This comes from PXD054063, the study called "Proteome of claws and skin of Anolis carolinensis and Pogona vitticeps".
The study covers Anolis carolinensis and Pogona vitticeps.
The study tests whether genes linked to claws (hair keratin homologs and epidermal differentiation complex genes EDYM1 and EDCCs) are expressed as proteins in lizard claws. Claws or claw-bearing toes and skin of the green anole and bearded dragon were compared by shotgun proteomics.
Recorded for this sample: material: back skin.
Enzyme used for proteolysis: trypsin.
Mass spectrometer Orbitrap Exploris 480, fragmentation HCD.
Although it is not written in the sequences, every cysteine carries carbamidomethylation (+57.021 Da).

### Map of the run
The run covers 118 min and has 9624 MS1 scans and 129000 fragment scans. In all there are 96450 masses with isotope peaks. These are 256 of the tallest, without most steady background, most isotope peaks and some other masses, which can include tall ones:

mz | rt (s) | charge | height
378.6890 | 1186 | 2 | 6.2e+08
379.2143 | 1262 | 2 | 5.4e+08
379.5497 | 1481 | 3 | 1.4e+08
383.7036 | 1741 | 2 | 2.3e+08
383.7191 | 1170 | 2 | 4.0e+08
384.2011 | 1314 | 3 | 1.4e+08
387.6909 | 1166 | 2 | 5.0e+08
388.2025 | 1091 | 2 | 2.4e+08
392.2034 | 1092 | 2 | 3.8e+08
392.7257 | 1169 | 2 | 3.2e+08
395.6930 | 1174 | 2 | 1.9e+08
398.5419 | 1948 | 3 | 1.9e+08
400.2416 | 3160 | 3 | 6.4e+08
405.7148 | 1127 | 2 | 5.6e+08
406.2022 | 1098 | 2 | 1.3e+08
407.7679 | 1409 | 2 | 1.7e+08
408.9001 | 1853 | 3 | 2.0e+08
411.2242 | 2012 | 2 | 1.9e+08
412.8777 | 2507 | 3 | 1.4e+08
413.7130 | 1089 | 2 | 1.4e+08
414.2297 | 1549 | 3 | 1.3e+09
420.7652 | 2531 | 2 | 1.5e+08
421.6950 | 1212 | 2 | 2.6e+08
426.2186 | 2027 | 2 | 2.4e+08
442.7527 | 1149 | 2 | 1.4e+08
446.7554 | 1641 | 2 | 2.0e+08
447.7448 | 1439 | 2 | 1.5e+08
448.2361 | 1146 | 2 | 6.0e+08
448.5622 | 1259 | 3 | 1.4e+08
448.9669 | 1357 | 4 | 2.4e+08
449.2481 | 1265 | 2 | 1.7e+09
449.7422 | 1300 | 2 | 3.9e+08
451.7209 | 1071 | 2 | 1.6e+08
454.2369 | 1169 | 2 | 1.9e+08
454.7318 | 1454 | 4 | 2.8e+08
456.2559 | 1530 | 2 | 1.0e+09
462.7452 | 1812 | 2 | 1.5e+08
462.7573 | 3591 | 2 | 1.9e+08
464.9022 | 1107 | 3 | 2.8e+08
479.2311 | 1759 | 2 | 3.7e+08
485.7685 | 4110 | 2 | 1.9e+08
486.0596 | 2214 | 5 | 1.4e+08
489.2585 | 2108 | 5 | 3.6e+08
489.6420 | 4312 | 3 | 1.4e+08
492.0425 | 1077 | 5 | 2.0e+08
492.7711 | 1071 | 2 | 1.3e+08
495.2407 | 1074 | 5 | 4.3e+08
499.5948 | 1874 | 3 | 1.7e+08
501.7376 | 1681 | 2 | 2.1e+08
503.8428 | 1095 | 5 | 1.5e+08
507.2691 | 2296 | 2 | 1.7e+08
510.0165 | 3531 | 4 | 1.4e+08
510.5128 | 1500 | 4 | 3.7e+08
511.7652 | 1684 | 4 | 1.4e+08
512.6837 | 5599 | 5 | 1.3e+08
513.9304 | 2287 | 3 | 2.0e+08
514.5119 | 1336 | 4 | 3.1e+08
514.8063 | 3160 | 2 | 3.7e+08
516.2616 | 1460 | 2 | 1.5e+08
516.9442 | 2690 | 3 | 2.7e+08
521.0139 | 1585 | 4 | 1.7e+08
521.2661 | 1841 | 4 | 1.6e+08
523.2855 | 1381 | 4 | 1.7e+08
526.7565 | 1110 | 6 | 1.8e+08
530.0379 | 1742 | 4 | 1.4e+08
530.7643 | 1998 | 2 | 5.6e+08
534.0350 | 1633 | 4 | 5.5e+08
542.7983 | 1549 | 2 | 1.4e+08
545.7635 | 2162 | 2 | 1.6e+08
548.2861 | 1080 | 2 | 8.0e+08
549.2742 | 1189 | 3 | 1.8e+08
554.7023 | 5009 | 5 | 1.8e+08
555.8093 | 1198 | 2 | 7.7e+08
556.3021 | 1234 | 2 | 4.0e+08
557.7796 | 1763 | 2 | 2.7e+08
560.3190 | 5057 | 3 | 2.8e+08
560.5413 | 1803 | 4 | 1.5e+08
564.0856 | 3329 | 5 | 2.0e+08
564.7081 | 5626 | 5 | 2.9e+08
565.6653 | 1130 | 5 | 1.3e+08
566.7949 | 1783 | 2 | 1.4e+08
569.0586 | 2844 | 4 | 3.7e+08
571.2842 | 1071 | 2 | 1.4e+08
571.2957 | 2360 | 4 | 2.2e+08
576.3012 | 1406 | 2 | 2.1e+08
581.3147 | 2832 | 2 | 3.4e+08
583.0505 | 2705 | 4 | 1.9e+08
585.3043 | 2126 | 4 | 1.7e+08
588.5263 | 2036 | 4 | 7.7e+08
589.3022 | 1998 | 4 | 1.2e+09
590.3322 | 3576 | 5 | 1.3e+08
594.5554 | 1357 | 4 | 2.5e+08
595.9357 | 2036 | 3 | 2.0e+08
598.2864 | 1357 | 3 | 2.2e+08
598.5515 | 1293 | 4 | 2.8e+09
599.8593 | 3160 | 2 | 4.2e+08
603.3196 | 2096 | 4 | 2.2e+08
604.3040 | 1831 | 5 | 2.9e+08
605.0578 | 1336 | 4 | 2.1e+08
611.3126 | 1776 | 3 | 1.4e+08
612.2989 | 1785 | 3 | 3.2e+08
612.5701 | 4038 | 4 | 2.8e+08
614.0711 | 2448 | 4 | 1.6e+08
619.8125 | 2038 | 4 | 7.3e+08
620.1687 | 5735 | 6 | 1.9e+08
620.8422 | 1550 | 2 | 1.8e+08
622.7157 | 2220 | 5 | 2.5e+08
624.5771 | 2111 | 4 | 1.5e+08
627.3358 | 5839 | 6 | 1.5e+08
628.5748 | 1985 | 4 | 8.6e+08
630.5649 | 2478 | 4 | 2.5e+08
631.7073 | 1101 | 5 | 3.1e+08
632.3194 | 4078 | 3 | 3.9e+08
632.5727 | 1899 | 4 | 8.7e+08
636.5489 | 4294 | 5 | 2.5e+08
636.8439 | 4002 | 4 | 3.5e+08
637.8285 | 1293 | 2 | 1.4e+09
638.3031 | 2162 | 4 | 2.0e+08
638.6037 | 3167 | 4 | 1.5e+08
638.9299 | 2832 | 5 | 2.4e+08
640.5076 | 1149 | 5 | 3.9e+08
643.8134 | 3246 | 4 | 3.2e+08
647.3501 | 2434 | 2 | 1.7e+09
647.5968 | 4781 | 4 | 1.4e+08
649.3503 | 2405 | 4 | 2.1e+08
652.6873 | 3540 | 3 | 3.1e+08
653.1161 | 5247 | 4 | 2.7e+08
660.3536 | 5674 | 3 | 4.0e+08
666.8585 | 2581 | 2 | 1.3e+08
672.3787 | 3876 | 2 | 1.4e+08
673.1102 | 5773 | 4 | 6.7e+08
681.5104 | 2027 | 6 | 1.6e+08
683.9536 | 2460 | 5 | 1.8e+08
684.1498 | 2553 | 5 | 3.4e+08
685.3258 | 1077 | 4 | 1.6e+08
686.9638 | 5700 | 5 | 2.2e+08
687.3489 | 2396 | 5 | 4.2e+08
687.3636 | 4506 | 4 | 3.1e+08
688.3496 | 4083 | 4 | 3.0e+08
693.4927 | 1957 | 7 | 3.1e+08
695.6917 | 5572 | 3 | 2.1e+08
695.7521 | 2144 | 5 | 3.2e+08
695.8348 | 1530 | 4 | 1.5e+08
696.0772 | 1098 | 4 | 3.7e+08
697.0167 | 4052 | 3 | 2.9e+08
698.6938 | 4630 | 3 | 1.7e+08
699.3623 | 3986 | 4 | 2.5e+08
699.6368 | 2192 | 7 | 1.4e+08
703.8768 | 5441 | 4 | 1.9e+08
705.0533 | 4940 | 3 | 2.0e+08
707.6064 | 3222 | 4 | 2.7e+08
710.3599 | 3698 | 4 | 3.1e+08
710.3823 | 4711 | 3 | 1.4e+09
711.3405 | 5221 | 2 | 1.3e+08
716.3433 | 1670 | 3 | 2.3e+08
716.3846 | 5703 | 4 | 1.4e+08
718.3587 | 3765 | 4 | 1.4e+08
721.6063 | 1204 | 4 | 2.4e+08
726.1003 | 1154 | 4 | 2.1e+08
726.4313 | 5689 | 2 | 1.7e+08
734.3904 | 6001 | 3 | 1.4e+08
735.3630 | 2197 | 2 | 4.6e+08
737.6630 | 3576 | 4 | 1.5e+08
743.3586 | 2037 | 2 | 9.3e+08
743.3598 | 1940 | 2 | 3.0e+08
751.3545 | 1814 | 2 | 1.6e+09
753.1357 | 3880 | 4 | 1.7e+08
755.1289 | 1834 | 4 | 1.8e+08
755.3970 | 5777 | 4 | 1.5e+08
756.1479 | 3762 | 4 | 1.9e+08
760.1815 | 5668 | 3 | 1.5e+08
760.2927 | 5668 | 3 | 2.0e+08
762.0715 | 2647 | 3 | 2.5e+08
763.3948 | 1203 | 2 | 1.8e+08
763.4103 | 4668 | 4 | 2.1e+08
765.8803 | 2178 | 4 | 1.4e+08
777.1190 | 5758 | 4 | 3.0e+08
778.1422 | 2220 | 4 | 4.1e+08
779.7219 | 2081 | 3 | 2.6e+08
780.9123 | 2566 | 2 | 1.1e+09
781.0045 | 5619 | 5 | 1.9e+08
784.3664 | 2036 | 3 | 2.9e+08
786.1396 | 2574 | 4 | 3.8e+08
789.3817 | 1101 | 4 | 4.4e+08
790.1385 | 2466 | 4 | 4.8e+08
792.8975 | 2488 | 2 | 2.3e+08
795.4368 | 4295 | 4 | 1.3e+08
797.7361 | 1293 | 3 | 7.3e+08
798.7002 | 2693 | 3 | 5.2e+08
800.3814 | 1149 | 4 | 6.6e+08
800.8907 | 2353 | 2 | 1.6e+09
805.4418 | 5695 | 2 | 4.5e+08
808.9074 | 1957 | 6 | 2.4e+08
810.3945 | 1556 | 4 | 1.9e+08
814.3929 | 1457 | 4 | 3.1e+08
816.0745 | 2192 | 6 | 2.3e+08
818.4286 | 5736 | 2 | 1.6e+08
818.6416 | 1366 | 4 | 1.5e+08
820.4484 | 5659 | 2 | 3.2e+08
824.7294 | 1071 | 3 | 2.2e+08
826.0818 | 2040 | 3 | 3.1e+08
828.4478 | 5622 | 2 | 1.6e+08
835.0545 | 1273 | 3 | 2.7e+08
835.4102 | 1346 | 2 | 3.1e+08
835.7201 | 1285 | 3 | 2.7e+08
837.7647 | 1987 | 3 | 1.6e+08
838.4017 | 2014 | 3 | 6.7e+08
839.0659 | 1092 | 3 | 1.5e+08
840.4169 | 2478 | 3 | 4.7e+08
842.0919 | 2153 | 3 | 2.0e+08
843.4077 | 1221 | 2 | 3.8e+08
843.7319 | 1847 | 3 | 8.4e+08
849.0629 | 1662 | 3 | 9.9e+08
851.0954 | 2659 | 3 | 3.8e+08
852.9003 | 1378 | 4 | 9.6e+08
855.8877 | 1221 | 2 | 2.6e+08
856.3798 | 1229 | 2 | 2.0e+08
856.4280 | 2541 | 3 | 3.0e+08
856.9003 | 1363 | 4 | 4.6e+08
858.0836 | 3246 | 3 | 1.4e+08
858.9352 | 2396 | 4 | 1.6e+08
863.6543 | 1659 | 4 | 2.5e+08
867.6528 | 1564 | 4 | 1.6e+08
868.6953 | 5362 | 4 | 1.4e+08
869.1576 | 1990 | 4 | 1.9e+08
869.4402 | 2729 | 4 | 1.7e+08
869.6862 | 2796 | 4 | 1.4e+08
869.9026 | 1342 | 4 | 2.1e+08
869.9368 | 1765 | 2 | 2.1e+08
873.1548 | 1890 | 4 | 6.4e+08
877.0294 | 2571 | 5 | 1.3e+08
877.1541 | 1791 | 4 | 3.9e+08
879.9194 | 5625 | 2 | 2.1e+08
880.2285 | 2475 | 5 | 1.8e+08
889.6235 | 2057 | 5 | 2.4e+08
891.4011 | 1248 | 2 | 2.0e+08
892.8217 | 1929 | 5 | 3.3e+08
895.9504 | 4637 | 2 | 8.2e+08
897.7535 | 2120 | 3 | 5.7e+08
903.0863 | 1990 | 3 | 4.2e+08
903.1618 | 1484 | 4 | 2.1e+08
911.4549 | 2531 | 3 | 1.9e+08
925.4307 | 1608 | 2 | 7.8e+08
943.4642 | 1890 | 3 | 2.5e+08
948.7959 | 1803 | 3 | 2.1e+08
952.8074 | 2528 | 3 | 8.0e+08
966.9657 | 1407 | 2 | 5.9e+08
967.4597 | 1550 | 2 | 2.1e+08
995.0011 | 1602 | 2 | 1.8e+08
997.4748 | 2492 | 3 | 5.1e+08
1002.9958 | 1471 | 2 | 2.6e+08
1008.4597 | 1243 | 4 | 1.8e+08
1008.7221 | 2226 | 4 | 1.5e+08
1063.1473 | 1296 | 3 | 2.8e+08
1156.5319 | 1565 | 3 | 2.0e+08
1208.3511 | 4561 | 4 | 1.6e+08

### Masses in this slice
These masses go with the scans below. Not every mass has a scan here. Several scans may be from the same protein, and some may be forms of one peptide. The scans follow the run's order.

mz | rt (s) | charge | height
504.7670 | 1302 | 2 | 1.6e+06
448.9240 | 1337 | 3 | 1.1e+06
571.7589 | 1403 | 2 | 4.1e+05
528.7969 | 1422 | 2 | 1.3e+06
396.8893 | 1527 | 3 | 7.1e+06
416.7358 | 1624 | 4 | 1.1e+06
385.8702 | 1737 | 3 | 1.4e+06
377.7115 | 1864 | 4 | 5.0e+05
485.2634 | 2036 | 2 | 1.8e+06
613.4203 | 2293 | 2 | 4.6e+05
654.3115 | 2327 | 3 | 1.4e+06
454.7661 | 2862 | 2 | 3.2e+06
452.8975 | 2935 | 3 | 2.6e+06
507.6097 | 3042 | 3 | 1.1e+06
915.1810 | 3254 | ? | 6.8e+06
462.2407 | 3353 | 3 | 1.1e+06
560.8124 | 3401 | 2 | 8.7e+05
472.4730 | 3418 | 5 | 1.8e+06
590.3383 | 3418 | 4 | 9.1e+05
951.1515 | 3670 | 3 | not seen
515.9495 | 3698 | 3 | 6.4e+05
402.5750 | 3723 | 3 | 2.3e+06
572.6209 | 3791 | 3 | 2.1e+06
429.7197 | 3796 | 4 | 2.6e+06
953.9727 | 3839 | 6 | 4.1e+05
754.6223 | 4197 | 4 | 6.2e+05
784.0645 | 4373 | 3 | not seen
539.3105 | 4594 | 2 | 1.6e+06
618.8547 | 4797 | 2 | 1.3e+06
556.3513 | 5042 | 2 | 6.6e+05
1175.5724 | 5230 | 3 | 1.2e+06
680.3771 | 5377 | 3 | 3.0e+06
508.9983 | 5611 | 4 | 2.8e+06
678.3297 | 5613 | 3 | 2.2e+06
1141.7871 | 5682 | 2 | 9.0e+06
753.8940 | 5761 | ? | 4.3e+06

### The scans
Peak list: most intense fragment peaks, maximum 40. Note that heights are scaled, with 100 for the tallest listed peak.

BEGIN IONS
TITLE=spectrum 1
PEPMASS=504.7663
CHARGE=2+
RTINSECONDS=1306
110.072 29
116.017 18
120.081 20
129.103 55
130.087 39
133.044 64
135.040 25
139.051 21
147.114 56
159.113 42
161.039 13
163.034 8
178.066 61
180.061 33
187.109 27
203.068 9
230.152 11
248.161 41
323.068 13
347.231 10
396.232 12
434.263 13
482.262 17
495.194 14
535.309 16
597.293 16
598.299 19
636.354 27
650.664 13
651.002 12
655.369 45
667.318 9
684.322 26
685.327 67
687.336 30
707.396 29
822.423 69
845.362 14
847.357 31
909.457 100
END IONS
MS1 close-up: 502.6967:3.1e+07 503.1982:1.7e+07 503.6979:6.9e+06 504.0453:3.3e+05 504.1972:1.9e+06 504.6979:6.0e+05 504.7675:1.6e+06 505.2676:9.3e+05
Match: VSDATTSSLK
Certainty: firm
What each peak is: y9 = 909.457; y8 = 822.423; y1 = 147.114; y1-H2O = 129.103; a2 = 159.113; y1-NH3 = 130.087; y7 = 707.396; y6 = 636.354; b2 = 187.109; y5 = 535.309; y4 = 434.263; y3 = 347.231

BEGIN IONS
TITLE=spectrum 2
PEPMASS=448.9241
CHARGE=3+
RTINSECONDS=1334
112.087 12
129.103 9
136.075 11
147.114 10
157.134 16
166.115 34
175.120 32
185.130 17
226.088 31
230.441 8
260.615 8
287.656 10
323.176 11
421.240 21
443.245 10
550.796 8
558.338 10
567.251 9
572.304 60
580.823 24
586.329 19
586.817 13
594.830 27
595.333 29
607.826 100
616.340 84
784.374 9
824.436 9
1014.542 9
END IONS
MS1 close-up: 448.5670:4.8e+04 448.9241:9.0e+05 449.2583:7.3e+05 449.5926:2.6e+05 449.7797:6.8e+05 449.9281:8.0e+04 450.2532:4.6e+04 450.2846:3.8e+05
Match: LAYRPVAGGERR
Certainty: tentative
Not ruled out: IAYRPVAGGERR (tentative)
Mass alone cannot separate the I and L versions.
What each peak is, taking the likeliest candidate: y11-NH3^2 = 607.826; y11^2 = 616.340; y10-NH3^2 = 572.304; y2^2 = 166.115; y1 = 175.120; y10^2 = 580.823; y8^2 = 421.240; b2 = 185.130; a2 = 157.134; imm(R-NH3) = 112.087; imm(Y) = 136.075; y6^2 = 323.176; y5^2 = 287.656; b10 = 1014.542; y8-NH3 = 824.436

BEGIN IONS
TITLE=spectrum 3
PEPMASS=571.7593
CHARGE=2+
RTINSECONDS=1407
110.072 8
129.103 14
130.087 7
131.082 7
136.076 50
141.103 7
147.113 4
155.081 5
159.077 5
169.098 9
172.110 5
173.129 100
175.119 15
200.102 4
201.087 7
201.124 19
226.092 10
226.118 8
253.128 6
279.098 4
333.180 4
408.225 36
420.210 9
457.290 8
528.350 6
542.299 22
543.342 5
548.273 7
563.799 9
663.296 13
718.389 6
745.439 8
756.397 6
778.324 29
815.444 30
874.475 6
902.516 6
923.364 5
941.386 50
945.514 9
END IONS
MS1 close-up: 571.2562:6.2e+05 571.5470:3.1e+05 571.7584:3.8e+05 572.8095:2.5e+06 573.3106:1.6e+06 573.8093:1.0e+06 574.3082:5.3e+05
Match: SLYDDQSGEK selected as M+1
Certainty: firm
What each peak is: a2 = 173.129; y8 = 941.386; imm(Y) = 136.076; y7 = 778.324; b2 = 201.124; y1-H2O = 129.103; y6 = 663.296; y4 = 420.210; y5 = 548.273; y1-NH3 = 130.087; y1 = 147.113; int(YD) = 279.098; y3 = 333.180

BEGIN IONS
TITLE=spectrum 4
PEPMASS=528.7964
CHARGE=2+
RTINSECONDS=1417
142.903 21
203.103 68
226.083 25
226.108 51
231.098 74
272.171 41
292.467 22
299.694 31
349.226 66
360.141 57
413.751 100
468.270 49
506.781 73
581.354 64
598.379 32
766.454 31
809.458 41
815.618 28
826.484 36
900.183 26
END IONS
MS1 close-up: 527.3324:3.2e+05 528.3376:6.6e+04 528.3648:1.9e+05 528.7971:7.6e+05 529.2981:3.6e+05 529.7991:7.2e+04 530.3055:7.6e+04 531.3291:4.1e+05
Match: TEEVLGRPR
Certainty: firm
What each peak is: y7^2 = 413.751; b2 = 231.098; a2 = 203.103; y6^2 = 349.226; y5-NH3 = 581.354; b3 = 360.141; y4-NH3 = 468.270; y7-NH3 = 809.458; y2 = 272.171; y7 = 826.484; y5 = 598.379; y5^2 = 299.694

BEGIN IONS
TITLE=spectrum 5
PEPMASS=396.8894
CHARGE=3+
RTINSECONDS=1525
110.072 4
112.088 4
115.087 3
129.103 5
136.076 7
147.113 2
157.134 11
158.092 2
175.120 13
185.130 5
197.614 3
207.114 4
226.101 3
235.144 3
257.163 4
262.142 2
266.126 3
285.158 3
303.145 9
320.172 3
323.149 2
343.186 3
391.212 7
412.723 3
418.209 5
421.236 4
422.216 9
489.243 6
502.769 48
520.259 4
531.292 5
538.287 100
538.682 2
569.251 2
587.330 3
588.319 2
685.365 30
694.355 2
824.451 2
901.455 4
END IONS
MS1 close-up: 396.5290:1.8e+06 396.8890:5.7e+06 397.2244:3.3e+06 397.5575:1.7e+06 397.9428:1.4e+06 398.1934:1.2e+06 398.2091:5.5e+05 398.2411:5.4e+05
Match: LAYRPVAGGER
Certainty: tentative
Not ruled out: IAYRPVAGGER (tentative)
Mass alone cannot separate the I and L versions.
What each peak is, taking the likeliest candidate: y10^2 = 538.287; y9^2 = 502.769; y7 = 685.365; y1 = 175.120; a2 = 157.134; imm(Y) = 136.076; p-NH3^3 = 391.212; y5 = 489.243; b2 = 185.130; y4 = 418.209; y8^2 = 421.236; imm(R-NH3) = 112.088; int(VAGG) = 285.158; int(YR) = 320.172; y7^2 = 343.186; y8-NH3^2 = 412.723; y1-NH3 = 158.092

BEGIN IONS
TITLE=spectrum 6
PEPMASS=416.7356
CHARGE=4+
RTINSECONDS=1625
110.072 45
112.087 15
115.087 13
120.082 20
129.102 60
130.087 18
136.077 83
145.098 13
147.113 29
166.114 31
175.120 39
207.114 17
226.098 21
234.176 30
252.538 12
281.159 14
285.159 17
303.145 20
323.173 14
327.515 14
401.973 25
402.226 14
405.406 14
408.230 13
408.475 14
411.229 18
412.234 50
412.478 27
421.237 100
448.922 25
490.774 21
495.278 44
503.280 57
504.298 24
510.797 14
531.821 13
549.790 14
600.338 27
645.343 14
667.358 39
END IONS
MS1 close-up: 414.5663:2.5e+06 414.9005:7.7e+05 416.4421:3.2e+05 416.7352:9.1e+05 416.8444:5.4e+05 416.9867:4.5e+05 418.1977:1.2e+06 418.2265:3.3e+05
Match: YRLAYRPVAGGERR
Certainty: tentative
Not ruled out: YRIAYRPVAGGERR (tentative)
Mass alone cannot separate the I and L versions.
What each peak is, taking the likeliest candidate: y8^2 = 421.237; imm(Y) = 136.077; b6^2 = 412.234; y1 = 175.120; b5 = 667.358; y2^2 = 166.114; p-NH3^4 = 412.478; y12^3 = 448.922; b4 = 504.298; y9-NH3^2 = 490.774; b2-NH3 = 303.145; y11^3 = 411.229; int(VAGG) = 285.159; imm(R-NH3) = 112.087; y6^2 = 323.173; b11^3 = 402.226; y6 = 645.343; y8^3 = 281.159

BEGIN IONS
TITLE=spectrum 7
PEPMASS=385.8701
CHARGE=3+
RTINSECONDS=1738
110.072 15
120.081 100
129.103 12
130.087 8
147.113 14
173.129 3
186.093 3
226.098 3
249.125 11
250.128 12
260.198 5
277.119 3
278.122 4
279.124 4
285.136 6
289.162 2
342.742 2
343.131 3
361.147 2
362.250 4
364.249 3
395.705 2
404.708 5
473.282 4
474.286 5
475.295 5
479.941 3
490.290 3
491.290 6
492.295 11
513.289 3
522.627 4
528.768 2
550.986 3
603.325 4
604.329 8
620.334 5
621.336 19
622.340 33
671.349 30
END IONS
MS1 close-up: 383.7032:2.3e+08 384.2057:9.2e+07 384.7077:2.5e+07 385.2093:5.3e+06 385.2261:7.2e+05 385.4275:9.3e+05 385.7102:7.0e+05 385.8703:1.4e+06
Match: VTFHPVGENR
Certainty: tentative
What each peak is: imm(F) = 120.081; y6 = 671.349; imm(H) = 110.072; int(TF) = 249.125; int(FH) = 285.136; y7^2 = 404.708; a2 = 173.129; y9^2 = 528.768; y7-H2O^2 = 395.705; y2 = 289.162

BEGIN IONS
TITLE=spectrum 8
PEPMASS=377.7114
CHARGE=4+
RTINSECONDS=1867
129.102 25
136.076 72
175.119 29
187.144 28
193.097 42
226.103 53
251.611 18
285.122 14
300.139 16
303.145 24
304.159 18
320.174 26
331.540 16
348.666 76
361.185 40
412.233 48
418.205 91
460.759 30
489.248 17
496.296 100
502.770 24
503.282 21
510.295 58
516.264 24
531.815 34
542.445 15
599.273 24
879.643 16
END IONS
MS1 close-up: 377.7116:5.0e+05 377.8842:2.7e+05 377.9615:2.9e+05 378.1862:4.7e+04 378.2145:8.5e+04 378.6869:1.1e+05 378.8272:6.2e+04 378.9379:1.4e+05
Match: YRLAYRPVAGGER
Certainty: tentative
Not ruled out: YRIAYRPVAGGER (tentative)
Mass alone cannot separate the I and L versions.
What each peak is, taking the likeliest candidate: y4 = 418.205; imm(Y) = 136.076; b8^2 = 510.295; b6^2 = 412.233; y3 = 361.185; b7^2 = 460.759; y1 = 175.119; b2 = 320.174; y9^2 = 502.770; b2-NH3 = 303.145; y2 = 304.159; y5 = 489.248

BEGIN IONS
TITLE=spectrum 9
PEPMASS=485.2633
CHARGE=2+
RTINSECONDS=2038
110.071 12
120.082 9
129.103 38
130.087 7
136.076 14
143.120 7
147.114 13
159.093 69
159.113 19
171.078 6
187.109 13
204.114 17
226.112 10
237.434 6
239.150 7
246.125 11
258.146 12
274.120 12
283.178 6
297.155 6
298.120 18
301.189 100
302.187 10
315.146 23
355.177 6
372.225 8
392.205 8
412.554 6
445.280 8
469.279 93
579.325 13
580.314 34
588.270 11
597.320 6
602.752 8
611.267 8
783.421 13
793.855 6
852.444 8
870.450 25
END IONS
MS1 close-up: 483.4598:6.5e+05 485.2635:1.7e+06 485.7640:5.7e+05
Match: VSWQPAPGK
Certainty: firm
What each peak is: y3 = 301.189; y5 = 469.279; imm(W) = 159.093; y1-H2O = 129.103; y6-NH3 = 580.314; y8 = 870.450; int(WQ) = 315.146; a2 = 159.113; b2 = 187.109; y7 = 783.421; y1 = 147.114; int(SW) = 274.120; int(SW-CO) = 246.125; y4 = 372.225; y8-H2O = 852.444; y1-NH3 = 130.087; y3-H2O = 283.178; int(QPA) = 297.155; b3-H2O = 355.177

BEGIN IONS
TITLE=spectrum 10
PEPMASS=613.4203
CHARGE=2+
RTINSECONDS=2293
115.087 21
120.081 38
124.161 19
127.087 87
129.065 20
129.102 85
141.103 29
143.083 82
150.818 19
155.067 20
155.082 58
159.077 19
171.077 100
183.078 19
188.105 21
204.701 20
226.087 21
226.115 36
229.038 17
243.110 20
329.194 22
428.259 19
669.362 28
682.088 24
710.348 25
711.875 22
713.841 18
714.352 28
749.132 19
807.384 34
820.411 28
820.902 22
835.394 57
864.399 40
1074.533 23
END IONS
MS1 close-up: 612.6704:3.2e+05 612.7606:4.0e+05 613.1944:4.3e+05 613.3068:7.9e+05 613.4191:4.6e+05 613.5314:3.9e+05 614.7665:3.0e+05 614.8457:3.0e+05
Match: none found

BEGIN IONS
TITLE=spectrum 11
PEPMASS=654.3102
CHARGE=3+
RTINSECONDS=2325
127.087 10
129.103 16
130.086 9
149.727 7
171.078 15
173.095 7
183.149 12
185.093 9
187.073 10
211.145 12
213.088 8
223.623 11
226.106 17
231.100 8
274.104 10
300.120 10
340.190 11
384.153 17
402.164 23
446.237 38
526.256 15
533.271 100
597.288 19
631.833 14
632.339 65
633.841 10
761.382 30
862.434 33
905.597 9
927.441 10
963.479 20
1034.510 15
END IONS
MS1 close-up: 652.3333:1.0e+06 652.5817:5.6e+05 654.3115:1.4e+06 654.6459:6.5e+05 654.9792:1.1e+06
Match: SGEGAPLEGEATTEVSPSSR
Certainty: good
What each peak is: y5 = 533.271; y6 = 632.339; y4 = 446.237; y8 = 862.434; y7 = 761.382; b5 = 402.164; y9 = 963.479; int(PLEGEA) = 597.288; b5-H2O = 384.153; y10 = 1034.510; int(PLEGE) = 526.256; int(PL-CO) = 183.149; int(PL) = 211.145; y4^2 = 223.623; int(PLE) = 340.190; int(GE) = 187.073; b3 = 274.104; int(SP) = 185.093; int(TE) = 231.100; int(TE-H2O) = 213.088; int(AT) = 173.095

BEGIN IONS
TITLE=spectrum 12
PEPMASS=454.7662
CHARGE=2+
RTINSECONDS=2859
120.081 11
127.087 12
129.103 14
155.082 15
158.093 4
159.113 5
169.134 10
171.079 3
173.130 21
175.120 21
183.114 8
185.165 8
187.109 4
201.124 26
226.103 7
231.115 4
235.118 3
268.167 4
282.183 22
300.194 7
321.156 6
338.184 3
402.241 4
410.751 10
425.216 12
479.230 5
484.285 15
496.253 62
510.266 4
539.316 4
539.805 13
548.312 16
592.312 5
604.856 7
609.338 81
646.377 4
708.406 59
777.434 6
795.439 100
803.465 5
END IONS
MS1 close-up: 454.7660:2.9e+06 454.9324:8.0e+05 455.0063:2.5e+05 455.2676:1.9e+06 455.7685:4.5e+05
Match: ISVLASYR
Certainty: firm
What each peak is: y7 = 795.439; y5 = 609.338; y4 = 496.253; y6 = 708.406; b2 = 201.124; b3-H2O = 282.183; a2 = 173.130; y1 = 175.120; y3 = 425.216; b2-H2O = 183.114; b3 = 300.194; y7-H2O = 777.434; y2-NH3 = 321.156; int(SV-CO) = 159.113; y4-NH3 = 479.230; y5-NH3 = 592.312; y1-NH3 = 158.093; int(SV) = 187.109; y2 = 338.184

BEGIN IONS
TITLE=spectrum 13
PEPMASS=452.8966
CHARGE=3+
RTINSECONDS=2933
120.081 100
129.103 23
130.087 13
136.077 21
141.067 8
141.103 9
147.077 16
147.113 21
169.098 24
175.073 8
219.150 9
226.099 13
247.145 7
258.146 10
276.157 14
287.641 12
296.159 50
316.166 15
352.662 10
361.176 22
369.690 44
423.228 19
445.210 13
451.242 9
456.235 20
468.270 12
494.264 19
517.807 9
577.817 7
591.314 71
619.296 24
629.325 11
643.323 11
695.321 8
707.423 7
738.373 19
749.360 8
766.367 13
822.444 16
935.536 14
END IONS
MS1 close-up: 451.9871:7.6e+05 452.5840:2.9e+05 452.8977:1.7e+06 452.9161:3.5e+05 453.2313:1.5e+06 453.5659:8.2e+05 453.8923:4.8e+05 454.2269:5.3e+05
Match: ANNRYFPAFEK
Certainty: firm
What each peak is: imm(F) = 120.081; y5 = 591.314; y5^2 = 296.159; int(PA) = 169.098; b5 = 619.296; y1-H2O = 129.103; y1 = 147.113; imm(Y) = 136.077; b4 = 456.235; y3 = 423.228; y4 = 494.264; a6 = 738.373; int(FPA) = 316.166; y2 = 276.157; b6 = 766.367; y1-NH3 = 130.087; int(PAFE) = 445.210; y10^2 = 643.323; y2-H2O = 258.146; int(PA-CO) = 141.103

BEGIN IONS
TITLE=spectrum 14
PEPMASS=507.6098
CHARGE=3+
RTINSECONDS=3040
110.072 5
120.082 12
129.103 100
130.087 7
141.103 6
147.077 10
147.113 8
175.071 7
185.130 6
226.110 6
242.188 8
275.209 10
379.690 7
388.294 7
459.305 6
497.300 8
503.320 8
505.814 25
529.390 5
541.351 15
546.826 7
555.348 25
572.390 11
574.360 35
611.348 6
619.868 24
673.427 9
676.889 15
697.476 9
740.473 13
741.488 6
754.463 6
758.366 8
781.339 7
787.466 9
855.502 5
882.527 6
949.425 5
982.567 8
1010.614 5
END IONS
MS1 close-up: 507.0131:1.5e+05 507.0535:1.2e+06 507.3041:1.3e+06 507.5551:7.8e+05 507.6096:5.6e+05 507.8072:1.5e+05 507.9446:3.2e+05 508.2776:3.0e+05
Match: SSDTFKDPAIK[Carbamyl]LR
Certainty: tentative
What each peak is: y6 = 740.473; imm(F) = 120.082; y4 = 572.390; a2 = 147.077; b7 = 781.339; b2 = 175.071; y3 = 459.305; y7 = 855.502; b9 = 949.425

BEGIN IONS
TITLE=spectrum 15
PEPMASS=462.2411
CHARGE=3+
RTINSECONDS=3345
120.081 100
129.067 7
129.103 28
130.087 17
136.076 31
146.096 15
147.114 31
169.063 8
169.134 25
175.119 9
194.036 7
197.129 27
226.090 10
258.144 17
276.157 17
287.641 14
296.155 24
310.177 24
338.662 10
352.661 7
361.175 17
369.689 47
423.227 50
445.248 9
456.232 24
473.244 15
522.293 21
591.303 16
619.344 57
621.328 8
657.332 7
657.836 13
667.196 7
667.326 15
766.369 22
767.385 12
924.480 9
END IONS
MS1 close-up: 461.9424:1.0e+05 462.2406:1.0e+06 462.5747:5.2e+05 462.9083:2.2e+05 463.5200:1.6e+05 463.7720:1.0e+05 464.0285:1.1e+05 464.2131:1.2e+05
Match: ANNRYFPVFEK
Certainty: firm
What each peak is: imm(F) = 120.081; y5 = 619.344; y3 = 423.227; imm(Y) = 136.076; y1 = 147.114; y1-H2O = 129.103; int(PV) = 197.129; int(PV-CO) = 169.134; y5^2 = 310.177; b4 = 456.232; b6 = 766.369; y4 = 522.293; y2 = 276.157; y2-H2O = 258.144; y1-NH3 = 130.087; y9-H2O^2 = 591.303; int(PVFE) = 473.244; b2-NH3 = 169.063; y10^2 = 657.332

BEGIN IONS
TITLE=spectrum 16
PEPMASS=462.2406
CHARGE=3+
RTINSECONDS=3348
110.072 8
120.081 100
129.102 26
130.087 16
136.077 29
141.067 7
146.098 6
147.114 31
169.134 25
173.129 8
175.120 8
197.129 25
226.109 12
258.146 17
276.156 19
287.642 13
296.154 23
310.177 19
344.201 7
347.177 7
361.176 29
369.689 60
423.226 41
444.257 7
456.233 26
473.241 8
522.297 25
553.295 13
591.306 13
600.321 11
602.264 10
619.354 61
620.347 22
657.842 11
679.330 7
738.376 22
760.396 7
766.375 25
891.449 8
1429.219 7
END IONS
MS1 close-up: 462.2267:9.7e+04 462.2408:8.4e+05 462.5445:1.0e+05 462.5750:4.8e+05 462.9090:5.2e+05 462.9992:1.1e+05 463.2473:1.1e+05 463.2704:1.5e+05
Same precursor as scan 15 and at about the same time. Shared peaks include that scan's b4, b6, y1, y2, y3, y4, y5 and y5^2.
Match: ANNRYFPVFEK
Certainty: firm
What each peak is: imm(F) = 120.081; y5 = 619.354; y3 = 423.226; y1 = 147.114; imm(Y) = 136.077; b4 = 456.233; y1-H2O = 129.102; b6 = 766.375; int(PV-CO) = 169.134; y4 = 522.297; int(PV) = 197.129; a6 = 738.376; y5^2 = 310.177; y2 = 276.156; y2-H2O = 258.146; y1-NH3 = 130.087; y9-H2O^2 = 591.306; y9^2 = 600.321; b5-NH3 = 602.264; b8-NH3^2 = 473.241; int(FPV) = 344.201

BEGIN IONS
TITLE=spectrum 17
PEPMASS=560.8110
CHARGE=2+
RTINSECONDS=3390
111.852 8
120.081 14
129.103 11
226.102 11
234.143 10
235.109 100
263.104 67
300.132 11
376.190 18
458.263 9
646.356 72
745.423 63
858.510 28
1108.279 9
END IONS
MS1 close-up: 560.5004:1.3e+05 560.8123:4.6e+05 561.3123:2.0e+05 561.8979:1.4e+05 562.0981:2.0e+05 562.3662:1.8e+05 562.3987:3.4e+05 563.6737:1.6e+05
Match: DFLVGNQLSK
Certainty: good
What each peak is: a2 = 235.109; y6 = 646.356; b2 = 263.104; y7 = 745.423; y8 = 858.510; b3 = 376.190; imm(F) = 120.081; int(GNQ) = 300.132; y1-H2O = 129.103; y2 = 234.143; y4-NH3 = 458.263

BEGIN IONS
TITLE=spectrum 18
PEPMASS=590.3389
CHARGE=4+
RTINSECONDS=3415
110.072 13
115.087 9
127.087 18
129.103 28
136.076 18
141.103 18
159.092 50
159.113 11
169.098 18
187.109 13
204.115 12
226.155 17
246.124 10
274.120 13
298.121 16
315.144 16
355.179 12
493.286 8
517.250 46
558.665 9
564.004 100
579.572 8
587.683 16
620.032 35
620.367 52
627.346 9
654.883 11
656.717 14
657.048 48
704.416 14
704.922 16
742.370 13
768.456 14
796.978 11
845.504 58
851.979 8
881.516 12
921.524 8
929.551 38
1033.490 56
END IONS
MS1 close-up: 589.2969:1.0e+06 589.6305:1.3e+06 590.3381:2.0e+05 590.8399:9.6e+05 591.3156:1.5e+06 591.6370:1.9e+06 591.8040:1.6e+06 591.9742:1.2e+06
Match: VSWQPAPGKVISYRVVYRPR
Certainty: good
What each peak is: y14^3 = 564.004; y14^2 = 845.504; y16^3+i = 620.367; imm(W) = 159.092; y16^2 = 929.551; y16^3 = 620.032; imm(Y) = 136.076; b2-H2O = 169.098; int(WQ) = 315.144; y11^2+i = 704.922; y15^3 = 587.683; y11^2 = 704.416; y12^2 = 768.456; int(SW) = 274.120; b2 = 187.109; b3-H2O = 355.179; y10^2 = 654.883; y13^2 = 796.978; a2 = 159.113; int(SW-CO) = 246.124

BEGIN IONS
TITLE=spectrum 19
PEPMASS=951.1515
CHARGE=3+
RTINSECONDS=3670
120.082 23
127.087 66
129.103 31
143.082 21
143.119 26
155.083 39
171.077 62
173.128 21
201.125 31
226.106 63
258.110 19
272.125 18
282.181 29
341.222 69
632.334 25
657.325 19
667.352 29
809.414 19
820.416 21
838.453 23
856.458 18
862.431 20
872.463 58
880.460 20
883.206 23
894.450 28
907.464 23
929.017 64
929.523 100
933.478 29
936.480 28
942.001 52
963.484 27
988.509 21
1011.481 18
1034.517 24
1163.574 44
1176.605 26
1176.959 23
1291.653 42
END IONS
Match: ISVLASYRSGEGAPLEGEATTEVSPSSR selected as M+1
Certainty: good
What each peak is: y11 = 1163.574; b13 = 1291.653; b2 = 201.125; b3-H2O = 282.181; y9 = 963.484; y6 = 632.334; y10 = 1034.517; a2 = 173.128; y8 = 862.431

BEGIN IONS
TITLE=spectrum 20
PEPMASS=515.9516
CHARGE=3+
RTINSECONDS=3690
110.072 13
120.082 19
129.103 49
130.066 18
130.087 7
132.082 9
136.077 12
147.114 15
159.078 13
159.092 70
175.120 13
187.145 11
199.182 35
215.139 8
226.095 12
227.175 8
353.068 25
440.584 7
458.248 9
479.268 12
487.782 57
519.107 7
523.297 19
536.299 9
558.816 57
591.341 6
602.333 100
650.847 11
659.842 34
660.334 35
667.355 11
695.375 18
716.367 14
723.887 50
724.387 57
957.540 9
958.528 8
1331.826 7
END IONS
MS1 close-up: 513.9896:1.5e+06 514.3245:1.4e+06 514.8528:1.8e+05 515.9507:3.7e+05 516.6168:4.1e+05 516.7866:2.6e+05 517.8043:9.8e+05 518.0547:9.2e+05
Match: VGWSAAPGNVLRYR
Certainty: firm
What each peak is: y11^2 = 602.333; imm(W) = 159.092; y13^2+i = 724.387; y10^2 = 558.816; y8^2 = 487.782; y13^2 = 723.887; a2 = 129.103; y9^2 = 523.297; y12^2 = 695.375; int(SA) = 159.078; y1 = 175.120; imm(Y) = 136.077; y8-NH3^2 = 479.268

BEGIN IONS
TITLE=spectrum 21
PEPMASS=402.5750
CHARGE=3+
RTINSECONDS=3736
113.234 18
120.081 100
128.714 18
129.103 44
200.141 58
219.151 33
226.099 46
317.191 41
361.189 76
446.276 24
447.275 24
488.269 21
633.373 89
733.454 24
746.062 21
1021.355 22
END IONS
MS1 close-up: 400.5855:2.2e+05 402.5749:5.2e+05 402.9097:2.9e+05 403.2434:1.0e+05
Match: FVNIVPGFGKK
Certainty: tentative
What each peak is: imm(F) = 120.081; y6 = 633.373; b3 = 361.189; y1-H2O = 129.103; y6^2 = 317.191; a2 = 219.151

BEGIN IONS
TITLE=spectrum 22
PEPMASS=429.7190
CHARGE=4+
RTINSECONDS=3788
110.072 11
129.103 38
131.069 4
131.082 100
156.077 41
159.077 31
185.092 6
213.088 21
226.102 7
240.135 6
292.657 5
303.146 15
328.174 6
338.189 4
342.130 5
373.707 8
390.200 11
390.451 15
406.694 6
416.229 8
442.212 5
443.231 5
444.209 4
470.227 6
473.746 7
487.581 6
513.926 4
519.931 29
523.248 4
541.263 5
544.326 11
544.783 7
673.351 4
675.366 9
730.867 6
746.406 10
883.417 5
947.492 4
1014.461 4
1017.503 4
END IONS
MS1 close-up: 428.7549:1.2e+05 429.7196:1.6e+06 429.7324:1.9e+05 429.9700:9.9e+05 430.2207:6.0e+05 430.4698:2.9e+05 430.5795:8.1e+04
Match: SAPDEKAAAEAMKIFH
Certainty: firm
What each peak is: a2 = 131.082; y1 = 156.077; b2 = 159.077; y14^3 = 519.931; int(PD) = 213.088; y14^4+i = 390.451; y2 = 303.146; imm(H) = 110.072; y14^4 = 390.200; y4 = 544.326; y6 = 746.406; y5 = 675.366; y3 = 416.229; y6^2 = 373.707; y8^2 = 473.746; y10^2 = 544.783; int(PD-CO) = 185.092; y13^2 = 730.867; y13^3 = 487.581; int(PDEK) = 470.227; int(PDE) = 342.130; int(PDEKA) = 541.263; y12^2 = 673.351; y5^2 = 338.189; int(DEKA) = 444.209

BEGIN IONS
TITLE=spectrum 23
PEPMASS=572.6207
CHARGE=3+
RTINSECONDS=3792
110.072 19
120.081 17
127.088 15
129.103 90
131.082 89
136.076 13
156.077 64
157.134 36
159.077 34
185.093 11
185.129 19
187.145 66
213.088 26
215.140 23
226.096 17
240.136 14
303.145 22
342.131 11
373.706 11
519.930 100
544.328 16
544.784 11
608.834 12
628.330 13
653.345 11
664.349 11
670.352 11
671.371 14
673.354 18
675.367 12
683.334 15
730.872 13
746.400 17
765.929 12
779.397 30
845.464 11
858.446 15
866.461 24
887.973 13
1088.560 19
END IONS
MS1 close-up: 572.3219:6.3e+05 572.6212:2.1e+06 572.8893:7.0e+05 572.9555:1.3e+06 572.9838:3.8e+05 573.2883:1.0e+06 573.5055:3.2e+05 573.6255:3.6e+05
The same neutral mass as scan 22, at another charge and at about the same time. Shared peaks include that scan's y4, y5, y6, y6^2, y10^2, y12^2, y13^2 and y14^3.
Match: SAPDEKAAAEAMKIFH
Certainty: firm
What each peak is: y14^3 = 519.930; a2 = 131.082; y1 = 156.077; b2 = 159.077; y14^2 = 779.397; int(PD) = 213.088; y2 = 303.145; y10 = 1088.560; imm(H) = 110.072; y12^2 = 673.354; y6 = 746.400; imm(F) = 120.081; y4 = 544.328; y13^2 = 730.872; y5 = 675.367; y11^2 = 608.834; y6^2 = 373.706; y10^2 = 544.784; y12-H2O^2 = 664.349; int(PD-CO) = 185.093; int(PDE) = 342.131

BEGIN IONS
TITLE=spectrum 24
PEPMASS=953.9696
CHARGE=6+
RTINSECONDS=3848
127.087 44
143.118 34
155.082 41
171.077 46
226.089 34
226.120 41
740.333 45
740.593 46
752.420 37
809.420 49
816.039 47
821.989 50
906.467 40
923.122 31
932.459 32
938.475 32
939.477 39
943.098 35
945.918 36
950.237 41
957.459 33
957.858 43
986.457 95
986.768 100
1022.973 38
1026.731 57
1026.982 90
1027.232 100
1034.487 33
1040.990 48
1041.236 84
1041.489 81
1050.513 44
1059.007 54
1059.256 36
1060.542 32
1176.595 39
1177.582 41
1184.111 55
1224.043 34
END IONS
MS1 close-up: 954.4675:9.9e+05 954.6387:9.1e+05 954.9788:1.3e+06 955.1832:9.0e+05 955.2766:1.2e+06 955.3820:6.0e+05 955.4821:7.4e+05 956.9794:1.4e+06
Match: no reliable match

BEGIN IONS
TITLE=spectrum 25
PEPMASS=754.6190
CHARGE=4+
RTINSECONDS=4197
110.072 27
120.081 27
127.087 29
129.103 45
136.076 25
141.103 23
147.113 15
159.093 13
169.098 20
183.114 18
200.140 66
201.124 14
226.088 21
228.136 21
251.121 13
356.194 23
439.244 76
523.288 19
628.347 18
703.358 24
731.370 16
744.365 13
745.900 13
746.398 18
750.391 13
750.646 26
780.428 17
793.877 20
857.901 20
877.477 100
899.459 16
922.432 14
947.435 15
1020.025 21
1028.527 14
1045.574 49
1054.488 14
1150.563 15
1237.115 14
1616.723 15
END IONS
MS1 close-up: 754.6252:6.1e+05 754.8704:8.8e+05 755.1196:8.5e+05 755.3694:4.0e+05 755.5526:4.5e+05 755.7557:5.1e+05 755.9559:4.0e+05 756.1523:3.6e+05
Match: NLQTSDSTMSSFRVTWEPAPGEVKGYK
Certainty: good
What each peak is: y8 = 877.477; y8^2 = 439.244; a2 = 200.140; y10 = 1045.574; y1-H2O = 129.103; imm(F) = 120.081; imm(Y) = 136.076; int(PA-CO) = 141.103; b3 = 356.194; b2 = 228.136; int(PA) = 169.098; y10^2 = 523.288; int(VT-H2O) = 183.114; y7 = 780.428; y13^2 = 731.370; y1 = 147.113; int(VT) = 201.124; imm(W) = 159.093

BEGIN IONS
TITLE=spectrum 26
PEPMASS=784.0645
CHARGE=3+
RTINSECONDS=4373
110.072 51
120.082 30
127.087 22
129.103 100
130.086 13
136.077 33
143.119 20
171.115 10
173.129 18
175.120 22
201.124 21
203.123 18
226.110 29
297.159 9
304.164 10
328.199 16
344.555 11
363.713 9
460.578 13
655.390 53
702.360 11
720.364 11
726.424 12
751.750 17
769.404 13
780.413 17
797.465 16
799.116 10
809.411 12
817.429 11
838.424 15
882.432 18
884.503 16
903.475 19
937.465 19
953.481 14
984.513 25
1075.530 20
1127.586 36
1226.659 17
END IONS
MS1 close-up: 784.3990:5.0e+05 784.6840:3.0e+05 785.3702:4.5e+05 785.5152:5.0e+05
Match: VTDETTDSFKVGWSAAPGNVLR
Certainty: good
What each peak is: y6 = 655.390; y11 = 1127.586; imm(F) = 120.082; y1 = 175.120; b2 = 201.124; y20^2 = 1075.530; a2 = 173.129; y12 = 1226.659; y8 = 797.465; y6^2 = 328.199; y9 = 884.503; y18^2 = 953.481; y7 = 726.424; int(AAPG) = 297.159; y7^2 = 363.713

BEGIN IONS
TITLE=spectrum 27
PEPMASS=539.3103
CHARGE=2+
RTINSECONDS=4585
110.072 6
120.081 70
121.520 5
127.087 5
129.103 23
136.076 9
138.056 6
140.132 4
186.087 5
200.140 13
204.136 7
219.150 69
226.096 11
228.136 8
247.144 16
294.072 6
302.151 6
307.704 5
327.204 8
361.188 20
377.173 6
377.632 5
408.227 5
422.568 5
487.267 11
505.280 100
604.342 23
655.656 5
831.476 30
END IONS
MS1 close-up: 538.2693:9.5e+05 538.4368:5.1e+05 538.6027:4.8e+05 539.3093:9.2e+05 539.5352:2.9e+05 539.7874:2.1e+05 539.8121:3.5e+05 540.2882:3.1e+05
Match: FVNIVPGFGK
Certainty: firm
What each peak is: y5 = 505.280; imm(F) = 120.081; a2 = 219.150; y8 = 831.476; y6 = 604.342; y1-H2O = 129.103; b3 = 361.188; b2 = 247.144; int(NI-CO) = 200.140; int(NI) = 228.136; int(VNI) = 327.204; y2 = 204.136; int(PGF) = 302.151; y4 = 408.227

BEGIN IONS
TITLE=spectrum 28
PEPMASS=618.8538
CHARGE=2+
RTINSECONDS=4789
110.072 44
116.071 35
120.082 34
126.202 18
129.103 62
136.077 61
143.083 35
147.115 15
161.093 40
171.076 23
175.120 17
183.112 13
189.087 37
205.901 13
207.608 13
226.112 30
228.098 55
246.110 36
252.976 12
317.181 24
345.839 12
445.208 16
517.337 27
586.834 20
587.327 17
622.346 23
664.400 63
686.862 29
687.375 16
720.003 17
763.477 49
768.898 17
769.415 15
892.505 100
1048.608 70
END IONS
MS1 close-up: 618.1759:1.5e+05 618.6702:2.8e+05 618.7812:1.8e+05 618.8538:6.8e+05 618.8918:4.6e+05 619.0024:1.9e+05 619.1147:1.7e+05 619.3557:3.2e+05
Match: STGVEVFSLGIK
Certainty: good
What each peak is: y8 = 892.505; y10 = 1048.608; y6 = 664.400; y1-H2O = 129.103; b3-H2O = 228.098; y7 = 763.477; a2 = 161.093; b2 = 189.087; b3 = 246.110; imm(F) = 120.082; y5 = 517.337; b2-H2O = 171.076; y1 = 147.115

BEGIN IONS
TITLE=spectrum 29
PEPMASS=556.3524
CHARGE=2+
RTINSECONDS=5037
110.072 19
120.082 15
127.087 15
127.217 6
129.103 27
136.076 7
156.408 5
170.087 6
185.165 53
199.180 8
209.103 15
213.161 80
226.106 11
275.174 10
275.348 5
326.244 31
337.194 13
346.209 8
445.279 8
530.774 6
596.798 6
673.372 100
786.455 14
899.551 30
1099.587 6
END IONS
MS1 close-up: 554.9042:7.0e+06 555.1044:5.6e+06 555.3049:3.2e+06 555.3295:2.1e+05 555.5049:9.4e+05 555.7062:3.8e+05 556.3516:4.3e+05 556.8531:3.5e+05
Match: IVLIPMVAGAK
Certainty: firm
What each peak is: y7 = 673.372; b2 = 213.161; a2 = 185.165; b3 = 326.244; y9 = 899.551; y1-H2O = 129.103; y8 = 786.455; y7^2 = 337.194; y3 = 275.174; y5 = 445.279; y4 = 346.209

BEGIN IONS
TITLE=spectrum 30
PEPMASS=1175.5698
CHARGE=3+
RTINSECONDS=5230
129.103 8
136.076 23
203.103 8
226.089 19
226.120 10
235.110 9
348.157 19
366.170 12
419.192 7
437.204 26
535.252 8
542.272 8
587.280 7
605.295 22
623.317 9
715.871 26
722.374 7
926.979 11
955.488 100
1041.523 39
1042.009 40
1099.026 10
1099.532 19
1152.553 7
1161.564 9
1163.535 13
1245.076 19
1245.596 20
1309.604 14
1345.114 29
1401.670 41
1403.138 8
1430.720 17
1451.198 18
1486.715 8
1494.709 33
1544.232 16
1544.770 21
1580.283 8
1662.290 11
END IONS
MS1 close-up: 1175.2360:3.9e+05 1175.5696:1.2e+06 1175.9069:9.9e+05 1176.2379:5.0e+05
Match: TTYAVSVIAEYEDGDGPPLDGEETTLEVRGSPR selected as M+1
Certainty: good
What each peak is: y18^2 = 955.488; y26^2 = 1401.670; y20^2 = 1041.523; y28^2 = 1494.709; y25^2 = 1345.114; b4 = 437.204; y13^2 = 715.871; imm(Y) = 136.076; b6-H2O = 605.295; y21^2+i = 1099.532; b3-H2O = 348.157; y23^2 = 1245.076; y27^2 = 1451.198; y13 = 1430.720; y29^2 = 1544.232; y24^2 = 1309.604; y22^2 = 1163.535; b3 = 366.170; y17^2 = 926.979; y21^2 = 1099.026; int(YA) = 235.110; b2 = 203.103; b7 = 722.374; b4-H2O = 419.192

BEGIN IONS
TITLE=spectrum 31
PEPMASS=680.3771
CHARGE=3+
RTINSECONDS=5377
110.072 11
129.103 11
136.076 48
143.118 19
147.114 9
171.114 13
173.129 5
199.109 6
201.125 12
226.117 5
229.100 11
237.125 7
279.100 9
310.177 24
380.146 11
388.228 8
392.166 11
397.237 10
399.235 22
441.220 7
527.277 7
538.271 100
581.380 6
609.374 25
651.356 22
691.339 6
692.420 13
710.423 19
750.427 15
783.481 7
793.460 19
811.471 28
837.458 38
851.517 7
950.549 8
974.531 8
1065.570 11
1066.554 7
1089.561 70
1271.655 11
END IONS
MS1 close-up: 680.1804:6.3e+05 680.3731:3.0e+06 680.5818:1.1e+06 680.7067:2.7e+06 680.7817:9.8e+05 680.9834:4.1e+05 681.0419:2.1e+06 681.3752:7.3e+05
Match: RLEPLTTYDISVIPMYK
Certainty: good
What each peak is: y4 = 538.271; b9 = 1089.561; imm(Y) = 136.076; y7 = 837.458; b7 = 811.471; b5 = 609.374; y2 = 310.177; b3 = 399.235; y5 = 651.356; b6 = 710.423; b7-H2O = 793.460; y6 = 750.427; int(IS) = 201.125; y9 = 1065.570; y1-H2O = 129.103; int(TYD) = 380.146; int(PM) = 229.100; int(PMY) = 392.166; b7-H2O^2 = 397.237; int(YD) = 279.100; y1 = 147.114; b8 = 974.531; y8 = 950.549; a7 = 783.481; y3 = 441.220; a5 = 581.380; int(IS-CO) = 173.129

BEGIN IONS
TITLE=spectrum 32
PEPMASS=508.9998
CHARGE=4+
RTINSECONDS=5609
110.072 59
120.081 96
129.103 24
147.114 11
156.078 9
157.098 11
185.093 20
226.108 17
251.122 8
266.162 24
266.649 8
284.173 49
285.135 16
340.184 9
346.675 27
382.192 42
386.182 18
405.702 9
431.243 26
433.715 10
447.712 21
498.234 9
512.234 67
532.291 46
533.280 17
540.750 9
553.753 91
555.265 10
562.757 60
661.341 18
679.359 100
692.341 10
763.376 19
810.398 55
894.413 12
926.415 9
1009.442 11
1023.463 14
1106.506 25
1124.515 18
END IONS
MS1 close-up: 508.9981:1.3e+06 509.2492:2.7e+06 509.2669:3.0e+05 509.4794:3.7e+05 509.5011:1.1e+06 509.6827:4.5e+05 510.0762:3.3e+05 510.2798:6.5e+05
Match: PSQLEHAMETVMFTFHK
Certainty: firm
What each peak is: y5 = 679.359; imm(F) = 120.081; b10-H2O^2 = 553.753; b9^2 = 512.234; b10^2 = 562.757; imm(H) = 110.072; y6 = 810.398; y2 = 284.173; y4 = 532.291; b7^2 = 382.192; b6^2 = 346.675; y3 = 431.243; b10-H2O = 1106.506; y2-H2O = 266.162; y1-H2O = 129.103; b8^2 = 447.712; b2 = 185.093; b7 = 763.376; int(TFH) = 386.182; b10 = 1124.515; int(FH) = 285.135; b9 = 1023.463; b8 = 894.413; a2 = 157.098; y1 = 147.114; b6 = 692.341; y6^2 = 405.702; y5^2 = 340.184; y4^2 = 266.649

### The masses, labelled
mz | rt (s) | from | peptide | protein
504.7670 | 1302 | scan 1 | VSDATTSSLK | COL12A1
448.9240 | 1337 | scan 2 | LAYRPVAGGERR (I or L uncertain) | COL12A1
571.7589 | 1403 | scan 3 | SLYDDQSGEK selected as M+1 | COL12A1
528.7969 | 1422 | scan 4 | TEEVLGRPR | COL12A1
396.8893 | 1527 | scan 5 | LAYRPVAGGER (I or L uncertain) | COL12A1
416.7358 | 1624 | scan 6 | YRLAYRPVAGGERR (I or L uncertain) | COL12A1
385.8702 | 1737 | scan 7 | VTFHPVGENR (uncertain) | COL12A1, if the peptide is right
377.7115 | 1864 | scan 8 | YRLAYRPVAGGER (I or L uncertain) | COL12A1
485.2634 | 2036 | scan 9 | VSWQPAPGK | COL12A1
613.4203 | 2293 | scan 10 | unassigned | -
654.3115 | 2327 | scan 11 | SGEGAPLEGEATTEVSPSSR | COL12A1
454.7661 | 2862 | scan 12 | ISVLASYR | COL12A1
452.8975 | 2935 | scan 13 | ANNRYFPAFEK | glutathione transferase (A0A6J0U0U1)
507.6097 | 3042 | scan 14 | SSDTFKDPAIK[Carbamyl]LR (only a guess) | COL12A1, if the peptide is right
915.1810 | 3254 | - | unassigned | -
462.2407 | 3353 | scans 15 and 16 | ANNRYFPVFEK | a variant or close relative of glutathione transferase (A0A6J0U0U1)
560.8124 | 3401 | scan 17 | DFLVGNQLSK | glutathione transferase (A0A6J0U0U1)
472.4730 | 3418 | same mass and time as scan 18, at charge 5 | VSWQPAPGKVISYRVVYRPR | COL12A1
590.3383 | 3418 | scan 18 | VSWQPAPGKVISYRVVYRPR | COL12A1
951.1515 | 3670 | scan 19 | ISVLASYRSGEGAPLEGEATTEVSPSSR selected as M+1 | COL12A1
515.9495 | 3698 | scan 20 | VGWSAAPGNVLRYR | COL12A1
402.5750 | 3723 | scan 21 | FVNIVPGFGKK (uncertain) | FAU, if the peptide is right
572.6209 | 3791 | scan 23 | SAPDEKAAAEAMKIFH | glutathione transferase (A0A6J0U0U1)
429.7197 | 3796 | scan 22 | SAPDEKAAAEAMKIFH | glutathione transferase (A0A6J0U0U1)
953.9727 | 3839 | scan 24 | unassigned | -
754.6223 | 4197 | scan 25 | NLQTSDSTMSSFRVTWEPAPGEVKGYK | COL12A1
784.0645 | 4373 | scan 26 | VTDETTDSFKVGWSAAPGNVLR | COL12A1
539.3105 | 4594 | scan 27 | FVNIVPGFGK | FAU
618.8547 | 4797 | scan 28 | STGVEVFSLGIK | COL12A1
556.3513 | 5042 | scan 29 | IVLIPMVAGAK | COL12A1
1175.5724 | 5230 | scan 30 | TTYAVSVIAEYEDGDGPPLDGEETTLEVRGSPR selected as M+1 | COL12A1
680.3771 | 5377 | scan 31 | RLEPLTTYDISVIPMYK | COL12A1
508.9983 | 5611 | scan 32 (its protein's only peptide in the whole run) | PSQLEHAMETVMFTFHK | S100A10 (rests on one peptide)
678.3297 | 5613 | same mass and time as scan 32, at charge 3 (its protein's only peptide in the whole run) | PSQLEHAMETVMFTFHK | S100A10 (rests on one peptide)
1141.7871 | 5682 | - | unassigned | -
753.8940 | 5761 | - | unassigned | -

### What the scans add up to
- Scans 1, 2, 3, 4, 5, 6, 8, 9, 11, 12, 18, 19, 20, 25, 26, 28, 29, 30 and 31: 19 peptides of Collagen alpha-1(XII) chain isoform X1 (COL12A1, A0ABM5GDJ7). These scans cover residues 266-277, 366-376, 695-727, 731-766, 810-818, 822-831, 941-950, 972-999, 1013-1032, 1053-1069 and 1091-1117 of its 3124 residues. Scans 7 and 14 may belong here too.
- Scans 13, 15, 16, 17, 22 and 23: 4 peptides of glutathione transferase (LOC110081254, A0A6J0U0U1) or of its close relatives.